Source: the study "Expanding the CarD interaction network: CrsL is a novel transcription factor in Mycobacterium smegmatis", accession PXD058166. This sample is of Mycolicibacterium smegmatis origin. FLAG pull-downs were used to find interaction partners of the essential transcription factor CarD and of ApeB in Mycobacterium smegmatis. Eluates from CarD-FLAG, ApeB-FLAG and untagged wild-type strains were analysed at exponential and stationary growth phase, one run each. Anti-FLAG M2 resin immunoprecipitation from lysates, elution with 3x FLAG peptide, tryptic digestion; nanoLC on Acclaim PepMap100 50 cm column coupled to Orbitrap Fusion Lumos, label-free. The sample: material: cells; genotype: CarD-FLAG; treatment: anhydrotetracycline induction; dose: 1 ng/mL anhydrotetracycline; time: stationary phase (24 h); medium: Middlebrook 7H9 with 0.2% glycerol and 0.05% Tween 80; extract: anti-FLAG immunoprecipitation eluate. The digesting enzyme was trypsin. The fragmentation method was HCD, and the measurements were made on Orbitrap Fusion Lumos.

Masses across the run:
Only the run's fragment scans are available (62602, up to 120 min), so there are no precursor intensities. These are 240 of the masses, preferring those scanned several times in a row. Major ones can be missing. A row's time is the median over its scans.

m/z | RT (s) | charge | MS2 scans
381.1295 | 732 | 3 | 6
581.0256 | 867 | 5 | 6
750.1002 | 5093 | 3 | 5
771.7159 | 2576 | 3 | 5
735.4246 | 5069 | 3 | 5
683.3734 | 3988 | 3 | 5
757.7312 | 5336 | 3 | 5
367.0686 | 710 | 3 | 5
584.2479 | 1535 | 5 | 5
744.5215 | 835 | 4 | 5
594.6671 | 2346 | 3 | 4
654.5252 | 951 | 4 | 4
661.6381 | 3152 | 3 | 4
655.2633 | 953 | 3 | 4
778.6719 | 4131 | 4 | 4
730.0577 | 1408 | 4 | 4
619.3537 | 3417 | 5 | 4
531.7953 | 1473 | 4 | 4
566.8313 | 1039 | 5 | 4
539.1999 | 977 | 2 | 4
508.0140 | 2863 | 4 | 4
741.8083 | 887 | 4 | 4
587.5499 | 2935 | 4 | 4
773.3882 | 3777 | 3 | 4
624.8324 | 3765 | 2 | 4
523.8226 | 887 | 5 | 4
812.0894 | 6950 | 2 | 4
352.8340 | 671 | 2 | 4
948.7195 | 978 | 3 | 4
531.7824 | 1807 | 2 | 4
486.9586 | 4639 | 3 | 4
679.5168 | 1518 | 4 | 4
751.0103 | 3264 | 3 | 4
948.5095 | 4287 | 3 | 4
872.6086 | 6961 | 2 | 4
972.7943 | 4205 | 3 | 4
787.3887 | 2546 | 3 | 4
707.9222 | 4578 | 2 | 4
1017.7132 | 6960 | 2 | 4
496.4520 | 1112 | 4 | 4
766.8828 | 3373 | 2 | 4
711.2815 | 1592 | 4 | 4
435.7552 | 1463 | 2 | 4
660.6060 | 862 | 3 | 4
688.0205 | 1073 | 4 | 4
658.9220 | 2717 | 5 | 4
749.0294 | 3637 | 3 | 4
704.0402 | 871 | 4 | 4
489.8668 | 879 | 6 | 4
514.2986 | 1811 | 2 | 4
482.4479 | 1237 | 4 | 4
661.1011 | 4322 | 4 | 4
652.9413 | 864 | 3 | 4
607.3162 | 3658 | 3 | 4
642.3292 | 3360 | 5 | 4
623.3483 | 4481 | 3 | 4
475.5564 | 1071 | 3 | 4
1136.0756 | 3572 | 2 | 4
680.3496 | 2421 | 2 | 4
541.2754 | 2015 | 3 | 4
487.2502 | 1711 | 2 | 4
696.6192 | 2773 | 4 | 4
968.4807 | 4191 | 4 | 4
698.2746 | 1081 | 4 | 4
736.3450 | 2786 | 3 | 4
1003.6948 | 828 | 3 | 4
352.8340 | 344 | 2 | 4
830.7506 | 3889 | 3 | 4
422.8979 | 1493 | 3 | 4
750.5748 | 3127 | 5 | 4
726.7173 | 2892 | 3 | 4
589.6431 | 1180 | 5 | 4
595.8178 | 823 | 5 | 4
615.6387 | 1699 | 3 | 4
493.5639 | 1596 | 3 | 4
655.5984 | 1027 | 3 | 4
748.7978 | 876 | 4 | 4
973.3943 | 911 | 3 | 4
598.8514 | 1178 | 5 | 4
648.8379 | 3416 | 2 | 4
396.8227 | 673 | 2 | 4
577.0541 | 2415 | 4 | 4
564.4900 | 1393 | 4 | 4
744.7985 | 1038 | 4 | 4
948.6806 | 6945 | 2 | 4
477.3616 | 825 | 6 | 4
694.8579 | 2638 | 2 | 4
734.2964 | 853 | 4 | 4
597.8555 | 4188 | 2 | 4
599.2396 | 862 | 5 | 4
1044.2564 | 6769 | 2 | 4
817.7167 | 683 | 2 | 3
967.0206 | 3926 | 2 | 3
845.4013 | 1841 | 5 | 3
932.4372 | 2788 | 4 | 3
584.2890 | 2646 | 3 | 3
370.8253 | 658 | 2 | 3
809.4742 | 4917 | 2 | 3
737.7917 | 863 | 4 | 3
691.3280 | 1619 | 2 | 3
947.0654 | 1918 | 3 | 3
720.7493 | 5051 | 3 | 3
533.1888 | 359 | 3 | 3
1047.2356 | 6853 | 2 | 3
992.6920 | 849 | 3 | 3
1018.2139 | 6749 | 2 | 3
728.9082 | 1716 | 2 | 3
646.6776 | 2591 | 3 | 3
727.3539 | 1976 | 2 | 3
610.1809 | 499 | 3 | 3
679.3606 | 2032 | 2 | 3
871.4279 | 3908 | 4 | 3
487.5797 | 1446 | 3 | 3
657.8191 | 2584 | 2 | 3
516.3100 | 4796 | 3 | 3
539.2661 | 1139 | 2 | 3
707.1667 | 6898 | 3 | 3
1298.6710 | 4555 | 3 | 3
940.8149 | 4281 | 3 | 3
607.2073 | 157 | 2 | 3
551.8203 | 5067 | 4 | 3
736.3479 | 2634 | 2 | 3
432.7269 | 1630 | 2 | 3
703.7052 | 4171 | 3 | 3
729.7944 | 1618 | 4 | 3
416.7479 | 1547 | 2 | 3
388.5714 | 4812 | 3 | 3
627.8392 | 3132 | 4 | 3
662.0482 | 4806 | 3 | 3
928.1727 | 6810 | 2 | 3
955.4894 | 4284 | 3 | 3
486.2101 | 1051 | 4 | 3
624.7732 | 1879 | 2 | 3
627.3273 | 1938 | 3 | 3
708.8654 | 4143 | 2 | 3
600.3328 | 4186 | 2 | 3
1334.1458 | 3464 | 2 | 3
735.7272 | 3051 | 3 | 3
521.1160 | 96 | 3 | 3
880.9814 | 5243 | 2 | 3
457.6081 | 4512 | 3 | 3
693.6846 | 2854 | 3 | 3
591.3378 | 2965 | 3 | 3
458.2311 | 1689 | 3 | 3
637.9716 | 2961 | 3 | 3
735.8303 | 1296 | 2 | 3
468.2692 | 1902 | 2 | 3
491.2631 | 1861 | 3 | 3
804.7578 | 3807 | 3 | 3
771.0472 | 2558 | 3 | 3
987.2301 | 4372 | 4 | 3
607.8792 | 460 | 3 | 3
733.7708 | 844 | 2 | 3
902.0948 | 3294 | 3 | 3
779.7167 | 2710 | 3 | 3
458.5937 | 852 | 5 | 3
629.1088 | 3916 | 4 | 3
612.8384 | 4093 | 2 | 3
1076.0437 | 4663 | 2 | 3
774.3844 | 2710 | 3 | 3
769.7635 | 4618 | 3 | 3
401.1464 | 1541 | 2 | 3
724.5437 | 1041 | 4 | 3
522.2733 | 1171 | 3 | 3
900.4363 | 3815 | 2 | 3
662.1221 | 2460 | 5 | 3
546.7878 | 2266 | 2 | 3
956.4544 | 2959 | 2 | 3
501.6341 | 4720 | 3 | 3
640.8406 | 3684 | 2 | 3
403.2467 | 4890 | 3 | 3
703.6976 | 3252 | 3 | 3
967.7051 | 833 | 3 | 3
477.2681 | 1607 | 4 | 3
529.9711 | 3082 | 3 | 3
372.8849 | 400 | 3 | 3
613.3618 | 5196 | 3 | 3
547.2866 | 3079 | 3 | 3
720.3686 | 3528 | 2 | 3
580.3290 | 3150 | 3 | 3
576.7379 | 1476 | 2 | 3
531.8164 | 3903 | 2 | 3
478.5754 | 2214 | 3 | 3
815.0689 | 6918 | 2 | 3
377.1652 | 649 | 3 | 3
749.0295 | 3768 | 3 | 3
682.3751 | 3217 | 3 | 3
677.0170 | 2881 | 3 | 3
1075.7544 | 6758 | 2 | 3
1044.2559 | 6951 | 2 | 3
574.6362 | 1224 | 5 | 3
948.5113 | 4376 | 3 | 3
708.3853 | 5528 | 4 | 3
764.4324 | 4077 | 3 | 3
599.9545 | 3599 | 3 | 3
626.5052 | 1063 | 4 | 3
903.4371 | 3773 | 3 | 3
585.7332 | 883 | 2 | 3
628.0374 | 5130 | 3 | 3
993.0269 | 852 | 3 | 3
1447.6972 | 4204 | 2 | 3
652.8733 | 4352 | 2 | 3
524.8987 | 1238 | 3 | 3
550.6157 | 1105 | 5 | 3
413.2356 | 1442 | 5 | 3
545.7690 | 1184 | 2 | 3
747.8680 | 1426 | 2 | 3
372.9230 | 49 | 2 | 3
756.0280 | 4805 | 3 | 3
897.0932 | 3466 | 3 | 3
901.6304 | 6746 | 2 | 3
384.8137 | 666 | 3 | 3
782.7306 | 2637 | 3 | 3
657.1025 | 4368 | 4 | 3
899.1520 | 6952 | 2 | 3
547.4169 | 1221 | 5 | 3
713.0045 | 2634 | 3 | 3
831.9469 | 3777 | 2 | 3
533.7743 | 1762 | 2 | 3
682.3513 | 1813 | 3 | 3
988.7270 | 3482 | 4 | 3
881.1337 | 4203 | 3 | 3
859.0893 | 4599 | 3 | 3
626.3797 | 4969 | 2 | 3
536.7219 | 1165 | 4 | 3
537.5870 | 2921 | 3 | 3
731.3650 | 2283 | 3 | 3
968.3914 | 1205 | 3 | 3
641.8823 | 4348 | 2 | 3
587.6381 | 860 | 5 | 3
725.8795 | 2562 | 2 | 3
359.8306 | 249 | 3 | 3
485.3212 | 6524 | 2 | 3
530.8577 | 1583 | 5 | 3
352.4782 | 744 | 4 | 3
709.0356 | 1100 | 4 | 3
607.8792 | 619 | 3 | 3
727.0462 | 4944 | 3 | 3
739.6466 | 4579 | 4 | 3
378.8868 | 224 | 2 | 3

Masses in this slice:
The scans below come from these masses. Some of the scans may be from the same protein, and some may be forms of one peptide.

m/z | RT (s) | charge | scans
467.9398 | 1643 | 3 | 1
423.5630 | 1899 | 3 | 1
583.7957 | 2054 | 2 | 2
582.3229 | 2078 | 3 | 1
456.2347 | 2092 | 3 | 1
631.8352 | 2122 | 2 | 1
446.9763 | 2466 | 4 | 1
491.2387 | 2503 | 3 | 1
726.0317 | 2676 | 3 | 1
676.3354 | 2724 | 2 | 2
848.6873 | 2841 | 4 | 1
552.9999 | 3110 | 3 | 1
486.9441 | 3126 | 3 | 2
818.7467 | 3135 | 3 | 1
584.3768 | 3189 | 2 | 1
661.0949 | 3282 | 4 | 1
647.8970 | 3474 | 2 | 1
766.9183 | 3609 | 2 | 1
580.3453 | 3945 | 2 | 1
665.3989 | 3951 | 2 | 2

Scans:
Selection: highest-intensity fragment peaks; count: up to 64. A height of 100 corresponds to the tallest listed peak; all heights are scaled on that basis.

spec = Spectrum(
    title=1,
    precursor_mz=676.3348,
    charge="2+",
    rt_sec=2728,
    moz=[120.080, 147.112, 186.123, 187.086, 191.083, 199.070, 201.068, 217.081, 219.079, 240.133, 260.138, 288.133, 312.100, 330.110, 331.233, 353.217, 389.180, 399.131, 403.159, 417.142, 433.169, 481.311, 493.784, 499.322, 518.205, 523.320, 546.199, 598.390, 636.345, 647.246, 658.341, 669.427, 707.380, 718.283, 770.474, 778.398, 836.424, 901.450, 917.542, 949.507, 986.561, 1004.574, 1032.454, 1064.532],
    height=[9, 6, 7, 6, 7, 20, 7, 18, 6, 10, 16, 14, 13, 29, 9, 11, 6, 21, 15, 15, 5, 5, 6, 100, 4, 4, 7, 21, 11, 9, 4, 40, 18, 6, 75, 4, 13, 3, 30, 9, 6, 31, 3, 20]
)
Interpretation: TWDLEAGYIQR 0.99
Protein: Flavin-binding monooxygenase (MSMEI_1992, I7FI54)
Marked peaks: 636.345 [y5] | 707.380 [y6] | 836.424 [y7] | 949.507 [y8] | 1064.532 [y9] | 288.133 [b2] | 403.159 [b3] | 260.138 [a2]

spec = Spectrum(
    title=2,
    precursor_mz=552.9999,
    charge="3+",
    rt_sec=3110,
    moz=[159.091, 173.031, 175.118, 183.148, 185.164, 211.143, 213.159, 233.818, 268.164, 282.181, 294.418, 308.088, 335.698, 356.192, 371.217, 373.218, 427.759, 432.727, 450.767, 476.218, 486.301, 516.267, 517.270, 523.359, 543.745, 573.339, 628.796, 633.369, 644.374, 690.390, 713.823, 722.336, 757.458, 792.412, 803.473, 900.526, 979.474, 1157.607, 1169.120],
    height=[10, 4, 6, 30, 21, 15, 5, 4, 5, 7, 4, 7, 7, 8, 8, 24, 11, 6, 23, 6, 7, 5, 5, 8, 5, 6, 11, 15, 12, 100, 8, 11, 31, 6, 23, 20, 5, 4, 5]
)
Interpretation: YAKLPIAPIGFIPTR 0.99
Protein: Homoserine dehydrogenase (MSMEG_4957, A0R221)
Marked peaks: 175.118 [y1] | 373.218 [y3] | 486.301 [y4] | 633.369 [y5] | 690.390 [y6] | 803.473 [y7] | 900.526 [y8] | 450.767 [y8^2+] | 573.339 [b5] | 757.458 [b7] | 427.759 [b8^2+] | 356.192 [y3-17] | 183.148 [LP-28 internal] | 211.143 [LP internal] | 268.164 [PIG internal] | 282.181 [PIA internal]

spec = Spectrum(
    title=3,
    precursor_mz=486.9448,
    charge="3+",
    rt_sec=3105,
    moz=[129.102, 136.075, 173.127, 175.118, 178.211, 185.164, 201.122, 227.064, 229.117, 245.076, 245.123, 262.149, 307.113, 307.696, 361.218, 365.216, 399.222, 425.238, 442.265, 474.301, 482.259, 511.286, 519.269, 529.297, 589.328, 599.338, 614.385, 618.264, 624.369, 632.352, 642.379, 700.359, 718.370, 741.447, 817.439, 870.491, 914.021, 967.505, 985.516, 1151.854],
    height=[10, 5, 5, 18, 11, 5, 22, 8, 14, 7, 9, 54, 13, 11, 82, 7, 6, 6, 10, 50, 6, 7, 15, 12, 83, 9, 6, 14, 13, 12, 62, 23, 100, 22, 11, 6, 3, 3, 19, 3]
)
Interpretation: TVLSVGK(cam)QDLVSR 0.30; or (cam)-TVLSVGKQDLVSR 0.05; or something unlisted 0.65
Protein: Secreted protein (MSMEG_1837, A0QTG9), if the peptide is right
Marked peaks, taking the likeliest candidate: 175.118 [y1] | 262.149 [y2] | 361.218 [y3] | 474.301 [y4] | 589.328 [y5] | 201.122 [b2] | 870.491 [b8] | 985.516 [b9] | 599.338 [b11^2+] | 245.123 [y2-17] | 700.359 [y6-17] | 967.505 [b9-18] | 173.127 [a2] | 229.117 [DL internal]

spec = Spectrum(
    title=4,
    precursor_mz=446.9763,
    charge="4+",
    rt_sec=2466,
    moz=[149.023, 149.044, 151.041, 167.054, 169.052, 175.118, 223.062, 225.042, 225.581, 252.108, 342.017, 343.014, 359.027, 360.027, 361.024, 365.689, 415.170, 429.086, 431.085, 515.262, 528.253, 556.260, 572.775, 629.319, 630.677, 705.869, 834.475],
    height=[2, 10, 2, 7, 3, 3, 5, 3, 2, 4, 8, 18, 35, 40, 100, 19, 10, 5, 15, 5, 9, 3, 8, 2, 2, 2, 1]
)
Interpretation: HNYLLDAIDHRFDR 0.99
Protein: Flavin-binding monooxygenase (MSMEI_1992, I7FI54)
Marked peaks: 175.118 [y1] | 365.689 [y5^2+] | 515.262 [y8^2+] | 572.775 [y9^2+] | 629.319 [y10^2+] | 252.108 [b2] | 415.170 [b3] | 528.253 [b4]

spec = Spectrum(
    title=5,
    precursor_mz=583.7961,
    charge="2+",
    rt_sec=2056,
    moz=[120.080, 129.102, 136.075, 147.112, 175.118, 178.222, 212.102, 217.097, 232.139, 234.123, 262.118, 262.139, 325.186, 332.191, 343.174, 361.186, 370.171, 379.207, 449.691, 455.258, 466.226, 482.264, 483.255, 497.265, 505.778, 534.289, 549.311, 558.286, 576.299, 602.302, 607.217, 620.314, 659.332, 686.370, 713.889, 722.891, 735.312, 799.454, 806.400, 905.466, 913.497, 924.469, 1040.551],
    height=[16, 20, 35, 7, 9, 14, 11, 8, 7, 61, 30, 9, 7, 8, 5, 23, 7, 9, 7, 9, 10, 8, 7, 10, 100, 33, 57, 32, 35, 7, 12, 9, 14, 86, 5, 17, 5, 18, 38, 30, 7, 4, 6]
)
Interpretation: NFVFTPEGQK 0.99
Protein: Sulfate-binding protein (MSMEG_4533, A0R0W7)
Marked peaks: 147.112 [y1] | 332.191 [y3] | 558.286 [y5] | 659.332 [y6] | 806.400 [y7] | 905.466 [y8] | 262.118 [b2] | 361.186 [b3] | 129.102 [y1-18] | 343.174 [b3-18] | 234.123 [a2] | 120.080 [F immonium]

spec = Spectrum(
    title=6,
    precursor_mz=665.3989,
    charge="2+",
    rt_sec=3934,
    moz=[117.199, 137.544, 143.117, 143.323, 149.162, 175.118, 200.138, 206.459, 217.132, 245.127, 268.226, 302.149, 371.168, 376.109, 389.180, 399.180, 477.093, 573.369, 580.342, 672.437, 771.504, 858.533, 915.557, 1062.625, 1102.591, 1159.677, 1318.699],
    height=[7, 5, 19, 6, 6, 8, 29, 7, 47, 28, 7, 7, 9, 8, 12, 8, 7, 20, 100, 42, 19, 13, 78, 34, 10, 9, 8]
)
Interpretation: GIPFGSVVSLVVR 0.99
Protein: Sulfate-binding protein (MSMEG_4533, A0R0W7)
Marked peaks: 175.118 [y1] | 573.369 [y5] | 672.437 [y6] | 771.504 [y7] | 858.533 [y8] | 915.557 [y9] | 1062.625 [y10] | 1159.677 [y11] | 580.342 [y11^2+] | 143.117 [a2] | 217.132 [PF-28 internal] | 245.127 [PF internal] | 302.149 [PFG internal] | 389.180 [PFGS internal]

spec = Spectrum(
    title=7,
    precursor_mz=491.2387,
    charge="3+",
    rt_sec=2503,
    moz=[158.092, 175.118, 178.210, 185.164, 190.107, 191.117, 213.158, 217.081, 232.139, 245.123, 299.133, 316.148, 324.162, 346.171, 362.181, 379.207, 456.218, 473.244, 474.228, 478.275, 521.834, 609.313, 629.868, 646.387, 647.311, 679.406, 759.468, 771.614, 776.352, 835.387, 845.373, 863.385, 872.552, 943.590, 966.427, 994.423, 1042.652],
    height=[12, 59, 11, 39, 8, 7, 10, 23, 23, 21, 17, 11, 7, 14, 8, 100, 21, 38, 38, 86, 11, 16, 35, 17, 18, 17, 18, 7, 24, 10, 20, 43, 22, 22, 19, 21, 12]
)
Interpretation: FDRIDESMVFGR 0.99
Protein: Flavin-binding monooxygenase (MSMEI_1992, I7FI54)
Marked peaks: 175.118 [y1] | 232.139 [y2] | 379.207 [y3] | 190.107 [y3^2+] | 478.275 [y4] | 609.313 [y5] | 647.311 [b5] | 324.162 [b5^2+] | 776.352 [b6] | 863.385 [b7] | 994.423 [b8] | 158.092 [y1-17] | 362.181 [y3-17] | 845.373 [b7-18] | 835.387 [a7] | 966.427 [a8] | 217.081 [ES internal]

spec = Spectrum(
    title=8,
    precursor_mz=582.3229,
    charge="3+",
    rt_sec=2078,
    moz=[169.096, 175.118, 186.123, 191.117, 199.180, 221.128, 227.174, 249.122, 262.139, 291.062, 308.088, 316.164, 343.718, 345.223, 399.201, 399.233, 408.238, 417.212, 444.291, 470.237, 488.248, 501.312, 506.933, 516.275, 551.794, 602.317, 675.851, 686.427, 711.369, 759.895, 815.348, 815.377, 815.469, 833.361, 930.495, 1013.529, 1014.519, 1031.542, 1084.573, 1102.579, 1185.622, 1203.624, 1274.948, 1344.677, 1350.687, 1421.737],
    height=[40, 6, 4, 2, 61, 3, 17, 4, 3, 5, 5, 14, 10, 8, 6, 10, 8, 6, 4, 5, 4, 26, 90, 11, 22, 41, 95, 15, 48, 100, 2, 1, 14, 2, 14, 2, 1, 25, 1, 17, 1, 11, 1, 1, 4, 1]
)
Interpretation: IIPAFTATDEGKGVAVR 0.99
Protein: Sulfate-binding protein (MSMEG_4533, A0R0W7)
Marked peaks: 175.118 [y1] | 345.223 [y3] | 444.291 [y4] | 501.312 [y5] | 686.427 [y7] | 343.718 [y7^2+] | 408.238 [y8^2+] | 1031.542 [y10] | 516.275 [y10^2+] | 1102.579 [y11] | 551.794 [y11^2+] | 1203.624 [y12] | 602.317 [y12^2+] | 1350.687 [y13] | 675.851 [y13^2+] | 1421.737 [y14] | 711.369 [y14^2+] | 759.895 [y15^2+] | 506.933 [y15^3+] | 227.174 [b2] | 815.469 [b8] | 930.495 [b9] | 399.233 [y8-18^2+] | 1013.529 [y10-18] | 1014.519 [y10-17] | 1084.573 [y11-18] | 1185.622 [y12-18] | 199.180 [a2] | 169.096 [PA internal] | 186.123 [GK internal] | 221.128 [FT-28 internal] | 249.122 [FT internal] | 316.164 [PAF internal] | 417.212 [PAFT internal] | 488.248 [PAFTA internal]

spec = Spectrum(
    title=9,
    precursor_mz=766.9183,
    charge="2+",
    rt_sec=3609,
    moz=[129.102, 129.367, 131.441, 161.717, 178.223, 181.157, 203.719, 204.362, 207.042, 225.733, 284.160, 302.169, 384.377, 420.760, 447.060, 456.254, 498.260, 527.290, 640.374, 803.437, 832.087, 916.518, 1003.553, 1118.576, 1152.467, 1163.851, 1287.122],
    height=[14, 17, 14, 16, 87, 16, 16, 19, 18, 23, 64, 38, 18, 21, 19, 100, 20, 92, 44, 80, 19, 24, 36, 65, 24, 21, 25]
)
Interpretation: TSLLDSLYLAPSPR 0.99
Protein: Secreted protein (MSMEG_1837, A0QTG9)
Marked peaks: 456.254 [y4] | 527.290 [y5] | 640.374 [y6] | 803.437 [y7] | 916.518 [y8] | 1003.553 [y9] | 1118.576 [y10] | 302.169 [b3] | 284.160 [b3-18]

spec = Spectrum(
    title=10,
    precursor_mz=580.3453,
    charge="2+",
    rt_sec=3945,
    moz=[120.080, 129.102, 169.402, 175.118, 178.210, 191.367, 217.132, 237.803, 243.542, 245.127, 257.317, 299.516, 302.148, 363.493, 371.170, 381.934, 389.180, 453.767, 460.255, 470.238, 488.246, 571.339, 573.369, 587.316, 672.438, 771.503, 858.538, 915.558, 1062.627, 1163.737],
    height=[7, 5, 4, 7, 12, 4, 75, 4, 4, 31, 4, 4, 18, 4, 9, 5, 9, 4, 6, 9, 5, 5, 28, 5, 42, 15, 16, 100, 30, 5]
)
Relative to scan 6, this peptide measures about 170.11 Da lighter. Shared peaks include that scan's y1, y5, y6, y7, y8, y9 and y10.
Interpretation: PFGSVVSLVVR 0.99
Protein: Sulfate-binding protein (MSMEG_4533, A0R0W7)
Marked peaks: 175.118 [y1] | 573.369 [y5] | 672.438 [y6] | 771.503 [y7] | 858.538 [y8] | 915.558 [y9] | 1062.627 [y10] | 245.127 [b2] | 302.148 [b3] | 389.180 [b4] | 488.246 [b5] | 587.316 [b6] | 371.170 [b4-18] | 470.238 [b5-18] | 217.132 [a2] | 460.255 [a5] | 571.339 [prec-18^2+] | 120.080 [F immonium]

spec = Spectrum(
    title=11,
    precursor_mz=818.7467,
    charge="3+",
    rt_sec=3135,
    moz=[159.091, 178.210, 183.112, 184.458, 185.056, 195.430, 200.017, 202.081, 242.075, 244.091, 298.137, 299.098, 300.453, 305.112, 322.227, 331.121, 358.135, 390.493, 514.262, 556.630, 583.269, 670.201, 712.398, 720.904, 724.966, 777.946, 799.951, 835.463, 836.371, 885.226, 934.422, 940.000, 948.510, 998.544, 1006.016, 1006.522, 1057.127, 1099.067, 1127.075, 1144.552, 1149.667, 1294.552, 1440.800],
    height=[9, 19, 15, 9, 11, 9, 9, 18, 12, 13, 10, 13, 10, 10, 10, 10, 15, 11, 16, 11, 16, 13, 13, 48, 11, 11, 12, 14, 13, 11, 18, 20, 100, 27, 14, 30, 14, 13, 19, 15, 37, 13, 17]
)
Interpretation: SNGGQDPEAGIDFVNKLVTEHVK 0.90
Protein: Sulfate-binding protein (MSMEG_4533, A0R0W7)
Marked peaks: 712.398 [y6] | 799.951 [y14^2+] | 835.463 [y15^2+] | 948.510 [y17^2+] | 1006.016 [y18^2+] | 1127.075 [y21^2+] | 202.081 [b2] | 1149.667 [y10-17] | 940.000 [y17-17^2+] | 185.056 [b2-17] | 242.075 [b3-17] | 299.098 [b4-17] | 298.137 [PEA internal] | 358.135 [GGQD internal] | 583.269 [PEAGID internal] | 1006.522 [y18^2+ iso1]

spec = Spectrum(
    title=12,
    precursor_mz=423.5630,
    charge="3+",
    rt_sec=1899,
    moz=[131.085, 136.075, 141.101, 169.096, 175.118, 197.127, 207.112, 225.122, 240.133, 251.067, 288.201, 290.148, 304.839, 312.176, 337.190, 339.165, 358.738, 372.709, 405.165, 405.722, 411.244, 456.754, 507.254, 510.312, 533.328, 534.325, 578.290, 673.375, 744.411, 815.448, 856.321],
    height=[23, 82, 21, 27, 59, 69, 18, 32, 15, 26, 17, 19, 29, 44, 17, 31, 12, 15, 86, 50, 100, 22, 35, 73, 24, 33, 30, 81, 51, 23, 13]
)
Interpretation: QLDPAAYVVHR 0.99
Protein: Conserved alanine rich transmembrane protein (MSMEI_2695, I7FK78)
Marked peaks: 175.118 [y1] | 312.176 [y2] | 411.244 [y3] | 510.312 [y4] | 673.375 [y5] | 337.190 [y5^2+] | 744.411 [y6] | 372.709 [y6^2+] | 815.448 [y7] | 456.754 [y8^2+] | 304.839 [y8^3+] | 225.122 [b2-17] | 339.165 [b3-18] | 507.254 [b5-18] | 578.290 [b6-18] | 141.101 [PA-28 internal] | 169.096 [PA internal] | 240.133 [PAA internal] | 136.075 [Y immonium]

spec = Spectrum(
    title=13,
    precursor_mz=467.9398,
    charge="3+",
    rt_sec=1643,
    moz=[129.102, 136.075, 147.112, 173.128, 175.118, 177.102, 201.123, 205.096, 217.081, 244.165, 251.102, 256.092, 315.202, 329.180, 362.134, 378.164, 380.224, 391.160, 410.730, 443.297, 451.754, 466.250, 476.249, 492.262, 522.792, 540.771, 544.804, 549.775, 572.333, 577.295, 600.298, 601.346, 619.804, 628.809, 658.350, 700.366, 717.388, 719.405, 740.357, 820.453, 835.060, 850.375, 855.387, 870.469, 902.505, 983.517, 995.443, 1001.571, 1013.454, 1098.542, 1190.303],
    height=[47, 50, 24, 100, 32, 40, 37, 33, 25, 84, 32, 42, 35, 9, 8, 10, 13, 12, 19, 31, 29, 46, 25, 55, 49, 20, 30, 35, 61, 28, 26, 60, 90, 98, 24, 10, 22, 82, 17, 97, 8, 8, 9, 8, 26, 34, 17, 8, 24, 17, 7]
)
Interpretation: TVLSVGKQDLVSR 0.99
Protein: Secreted protein (MSMEG_1837, A0QTG9)
Marked peaks: 175.118 [y1] | 717.388 [y6] | 902.505 [y8] | 451.754 [y8^2+] | 1001.571 [y9] | 544.804 [y10^2+] | 601.346 [y11^2+] | 201.123 [b2] | 700.366 [y6-17] | 173.128 [a2]
Likely also present: FGTDYTFEKAPK, charge 3, m/z 468.57; its peaks: 147.112 [y1] | 205.096 [b2] | 244.165 [y2] | 315.202 [y3] | 443.297 [y4] | 719.405 [y6] | 820.453 [y7] | 983.517 [y8] | 1098.542 [y9]

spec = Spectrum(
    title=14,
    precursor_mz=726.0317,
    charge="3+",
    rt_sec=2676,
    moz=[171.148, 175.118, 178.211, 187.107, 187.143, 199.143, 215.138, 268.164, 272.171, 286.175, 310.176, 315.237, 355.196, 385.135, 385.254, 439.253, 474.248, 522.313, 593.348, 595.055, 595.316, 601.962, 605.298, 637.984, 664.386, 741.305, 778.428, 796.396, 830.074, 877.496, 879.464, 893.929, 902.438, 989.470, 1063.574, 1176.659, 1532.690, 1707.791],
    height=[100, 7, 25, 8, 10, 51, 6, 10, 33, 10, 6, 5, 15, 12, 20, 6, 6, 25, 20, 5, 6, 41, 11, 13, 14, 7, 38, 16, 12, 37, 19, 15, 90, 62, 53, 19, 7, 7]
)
Interpretation: VVSSPDGDNELWVNAAHLPR 0.99
Protein: Conserved alanine rich transmembrane protein (MSMEI_2695, I7FK78)
Marked peaks: 175.118 [y1] | 272.171 [y2] | 385.254 [y3] | 522.313 [y4] | 593.348 [y5] | 664.386 [y6] | 778.428 [y7] | 877.496 [y8] | 439.253 [y8^2+] | 1063.574 [y9] | 1176.659 [y10] | 796.396 [y14^2+] | 902.438 [y16^2+] | 989.470 [y18^2+] | 199.143 [b2] | 286.175 [b3] | 893.929 [y16-17^2+] | 268.164 [b3-18] | 355.196 [b4-18] | 171.148 [a2] | 187.107 [VS internal] | 385.135 [PDGD internal]

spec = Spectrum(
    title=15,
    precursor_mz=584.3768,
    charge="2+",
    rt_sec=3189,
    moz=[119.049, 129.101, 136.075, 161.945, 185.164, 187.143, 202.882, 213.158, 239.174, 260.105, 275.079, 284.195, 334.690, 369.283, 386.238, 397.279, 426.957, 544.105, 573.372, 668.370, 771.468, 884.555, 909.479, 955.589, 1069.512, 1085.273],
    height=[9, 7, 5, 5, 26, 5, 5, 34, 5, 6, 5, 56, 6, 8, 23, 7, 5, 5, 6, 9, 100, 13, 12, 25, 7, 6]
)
Interpretation: VLALPTVSVLR 0.90
Protein: Secreted protein (MSMEG_1837, A0QTG9)
Marked peaks: 573.372 [y5] | 771.468 [y7] | 386.238 [y7^2+] | 884.555 [y8] | 955.589 [y9] | 213.158 [b2] | 284.195 [b3] | 397.279 [b4] | 185.164 [a2] | 369.283 [a4]

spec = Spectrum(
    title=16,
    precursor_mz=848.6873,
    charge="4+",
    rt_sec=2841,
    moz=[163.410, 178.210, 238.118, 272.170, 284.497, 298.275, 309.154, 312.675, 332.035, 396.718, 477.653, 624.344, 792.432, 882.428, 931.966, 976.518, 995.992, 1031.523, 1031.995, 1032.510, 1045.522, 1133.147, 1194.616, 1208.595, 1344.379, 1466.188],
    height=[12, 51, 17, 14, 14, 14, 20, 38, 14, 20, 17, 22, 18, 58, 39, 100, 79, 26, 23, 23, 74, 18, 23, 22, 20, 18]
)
Interpretation: FDRIDESMVFGRAPAAVQVPASAPSPAPPSAPR 0.90
Protein: Flavin-binding monooxygenase (MSMEI_1992, I7FI54)
Marked peaks: 272.170 [y2] | 624.344 [y6] | 312.675 [y6^2+] | 792.432 [y8] | 396.718 [y8^2+] | 976.518 [y10] | 882.428 [b16^2+] | 931.966 [b17^2+] | 995.992 [b18^2+] | 1045.522 [b19^2+] | 1208.595 [b23^2+]

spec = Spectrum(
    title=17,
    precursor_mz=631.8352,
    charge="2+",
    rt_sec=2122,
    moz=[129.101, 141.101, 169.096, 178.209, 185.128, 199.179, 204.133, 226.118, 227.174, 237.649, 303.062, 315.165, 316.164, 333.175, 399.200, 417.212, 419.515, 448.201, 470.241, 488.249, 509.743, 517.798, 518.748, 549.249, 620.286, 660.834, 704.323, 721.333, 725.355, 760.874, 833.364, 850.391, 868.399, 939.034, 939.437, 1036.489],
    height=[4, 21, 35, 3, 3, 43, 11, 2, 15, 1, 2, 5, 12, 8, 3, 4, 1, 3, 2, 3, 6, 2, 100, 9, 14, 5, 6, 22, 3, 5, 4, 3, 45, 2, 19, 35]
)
Against scan 8, this peptide measures about 482.29 Da lighter. Recurring here: scan 8's b2. Shifted by that mass: scan 8's y7 to 204.133 (y2 here), y10 to 549.249 (y5 here), y11 to 620.286 (y6 here), y12 to 721.333 (y7 here), y13 to 868.399 (y8 here).
Interpretation: IIPAFTATDEGK 0.99
Protein: Sulfate-binding protein (MSMEG_4533, A0R0W7)
Marked peaks: 204.133 [y2] | 333.175 [y3] | 448.201 [y4] | 549.249 [y5] | 620.286 [y6] | 721.333 [y7] | 868.399 [y8] | 939.437 [y9] | 1036.489 [y10] | 518.748 [y10^2+] | 227.174 [b2] | 129.101 [y1-18] | 315.165 [y3-18] | 850.391 [y8-18] | 509.743 [y10-18^2+] | 199.179 [a2] | 141.101 [PA-28 internal] | 169.096 [PA internal] | 316.164 [PAF internal] | 417.212 [PAFT internal] | 488.249 [PAFTA internal]

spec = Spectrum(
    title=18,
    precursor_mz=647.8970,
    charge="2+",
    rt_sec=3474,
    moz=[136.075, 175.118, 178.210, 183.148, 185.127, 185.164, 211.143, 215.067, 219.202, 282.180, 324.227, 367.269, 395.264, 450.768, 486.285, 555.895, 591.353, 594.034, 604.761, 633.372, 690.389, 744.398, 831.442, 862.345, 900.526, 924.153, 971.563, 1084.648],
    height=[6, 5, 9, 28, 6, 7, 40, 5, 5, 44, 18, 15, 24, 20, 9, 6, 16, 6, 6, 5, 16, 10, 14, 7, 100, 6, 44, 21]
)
Relative to scan 2, this peptide measures about 362.20 Da lighter. Recurring here: scan 2's y1, y5, y6, y8 and y8^2+. Moved by the same mass: scan 2's b5 to 211.143 (b2 here), b7 to 395.264 (b4 here).
Interpretation: LPIAPIGFIPTR 0.99
Protein: Homoserine dehydrogenase (MSMEG_4957, A0R221)
Marked peaks: 175.118 [y1] | 633.372 [y5] | 690.389 [y6] | 900.526 [y8] | 450.768 [y8^2+] | 971.563 [y9] | 486.285 [y9^2+] | 1084.648 [y10] | 591.353 [y11^2+] | 211.143 [b2] | 324.227 [b3] | 395.264 [b4] | 183.148 [a2] | 367.269 [a4] | 185.127 [IA internal] | 282.180 [PIA internal]

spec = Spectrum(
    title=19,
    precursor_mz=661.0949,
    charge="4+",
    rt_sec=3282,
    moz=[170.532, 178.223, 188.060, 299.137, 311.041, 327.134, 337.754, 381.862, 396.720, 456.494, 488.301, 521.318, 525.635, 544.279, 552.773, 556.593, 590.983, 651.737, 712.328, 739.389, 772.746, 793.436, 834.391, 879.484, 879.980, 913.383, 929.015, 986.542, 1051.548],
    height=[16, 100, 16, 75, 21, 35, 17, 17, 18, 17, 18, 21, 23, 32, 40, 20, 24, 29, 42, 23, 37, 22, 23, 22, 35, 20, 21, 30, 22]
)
Interpretation: YYVNMNVADRPGVLSAVAAEFAKR 0.90
Protein: Homoserine dehydrogenase (MSMEG_4957, A0R221)
Marked peaks: 521.318 [y4] | 396.720 [y7^2+] | 879.484 [y17^2+] | 929.015 [y18^2+] | 739.389 [y21^3+] | 327.134 [b2] | 299.137 [a2] | 879.980 [y17^2+ iso1]

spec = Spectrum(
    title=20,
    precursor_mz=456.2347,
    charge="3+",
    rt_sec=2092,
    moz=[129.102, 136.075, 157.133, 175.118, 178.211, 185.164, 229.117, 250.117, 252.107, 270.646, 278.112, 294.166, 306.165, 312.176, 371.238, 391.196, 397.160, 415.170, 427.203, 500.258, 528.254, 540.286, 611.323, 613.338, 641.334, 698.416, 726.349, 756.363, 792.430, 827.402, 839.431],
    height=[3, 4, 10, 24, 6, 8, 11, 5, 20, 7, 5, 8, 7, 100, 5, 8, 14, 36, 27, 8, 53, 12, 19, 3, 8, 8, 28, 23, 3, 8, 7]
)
Against scan 4, this peptide measures about 418.19 Da lighter. Shared peaks include that scan's b2, b3, b4 and y1. Moved by the same mass, divided by the ion's charge: that scan's y8^2+ to 306.165 (y5^2+ here).
Interpretation: HNYLLDAIDHR 0.99
Protein: Flavin-binding monooxygenase (MSMEI_1992, I7FI54)
Marked peaks: 175.118 [y1] | 312.176 [y2] | 427.203 [y3] | 540.286 [y4] | 270.646 [y4^2+] | 611.323 [y5] | 306.165 [y5^2+] | 726.349 [y6] | 839.431 [y7] | 252.107 [b2] | 415.170 [b3] | 528.254 [b4] | 641.334 [b5] | 756.363 [b6] | 827.402 [b7] | 294.166 [y2-18] | 397.160 [b3-18] | 500.258 [a4] | 613.338 [a5] | 229.117 [LD internal] | 250.117 [NY-28 internal] | 278.112 [NY internal] | 391.196 [NYL internal] | 136.075 [Y immonium]

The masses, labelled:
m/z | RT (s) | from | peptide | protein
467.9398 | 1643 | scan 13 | TVLSVGKQDLVSR | Secreted protein (A0QTG9)
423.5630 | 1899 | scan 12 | QLDPAAYVVHR | Conserved alanine rich transmembrane protein (I7FK78)
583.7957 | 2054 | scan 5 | NFVFTPEGQK | Sulfate-binding protein (A0R0W7)
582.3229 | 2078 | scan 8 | IIPAFTATDEGKGVAVR | Sulfate-binding protein (A0R0W7)
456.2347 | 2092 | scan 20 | HNYLLDAIDHR | Flavin-binding monooxygenase (I7FI54)
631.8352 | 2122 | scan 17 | IIPAFTATDEGK | Sulfate-binding protein (A0R0W7)
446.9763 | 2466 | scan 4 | HNYLLDAIDHRFDR | Flavin-binding monooxygenase (I7FI54)
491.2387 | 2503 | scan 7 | FDRIDESMVFGR | Flavin-binding monooxygenase (I7FI54)
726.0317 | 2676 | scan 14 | VVSSPDGDNELWVNAAHLPR | Conserved alanine rich transmembrane protein (I7FK78)
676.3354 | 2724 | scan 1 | TWDLEAGYIQR | Flavin-binding monooxygenase (I7FI54)
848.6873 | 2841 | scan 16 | FDRIDESMVFGRAPAAVQVPASAPSPAPPSAPR | Flavin-binding monooxygenase (I7FI54)
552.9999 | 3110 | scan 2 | YAKLPIAPIGFIPTR | Homoserine dehydrogenase (A0R221)
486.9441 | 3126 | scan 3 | TVLSVGK(cam)QDLVSR (only a guess) | Secreted protein (A0QTG9), if the peptide is right
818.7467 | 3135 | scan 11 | SNGGQDPEAGIDFVNKLVTEHVK | Sulfate-binding protein (A0R0W7)
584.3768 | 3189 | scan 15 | VLALPTVSVLR | Secreted protein (A0QTG9)
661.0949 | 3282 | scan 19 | YYVNMNVADRPGVLSAVAAEFAKR | Homoserine dehydrogenase (A0R221)
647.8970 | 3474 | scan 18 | LPIAPIGFIPTR | Homoserine dehydrogenase (A0R221)
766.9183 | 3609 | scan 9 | TSLLDSLYLAPSPR | Secreted protein (A0QTG9)
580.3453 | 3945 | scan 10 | PFGSVVSLVVR | Sulfate-binding protein (A0R0W7)
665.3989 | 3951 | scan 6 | GIPFGSVVSLVVR | Sulfate-binding protein (A0R0W7)

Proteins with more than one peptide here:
- Scans 1, 4, 7, 16 and 20: 5 peptides of Flavin-binding monooxygenase (MSMEI_1992, I7FI54). These scans cover residues 437-447 and 465-508 of its 519 residues.
- Scans 2, 18 and 19: 3 peptides of Homoserine dehydrogenase (MSMEG_4957, A0R221). These scans cover residues 338-376 of its 439 residues.
- Scans 5, 6, 8, 10, 11 and 17: 6 peptides of Sulfate-binding protein (MSMEG_4533, A0R0W7). These scans cover residues 66-82, 132-144, 187-209 and 279-288 of its 349 residues.
- Scans 9, 13 and 15: 3 peptides of Secreted protein (MSMEG_1837, A0QTG9). These scans cover residues 141-151, 351-363 and 425-438 of its 469 residues. Scan 3 may belong here too.
- Scans 12 and 14: 2 peptides of Conserved alanine rich transmembrane protein (MSMEI_2695, I7FK78). These scans cover residues 72-91 and 112-122 of its 159 residues.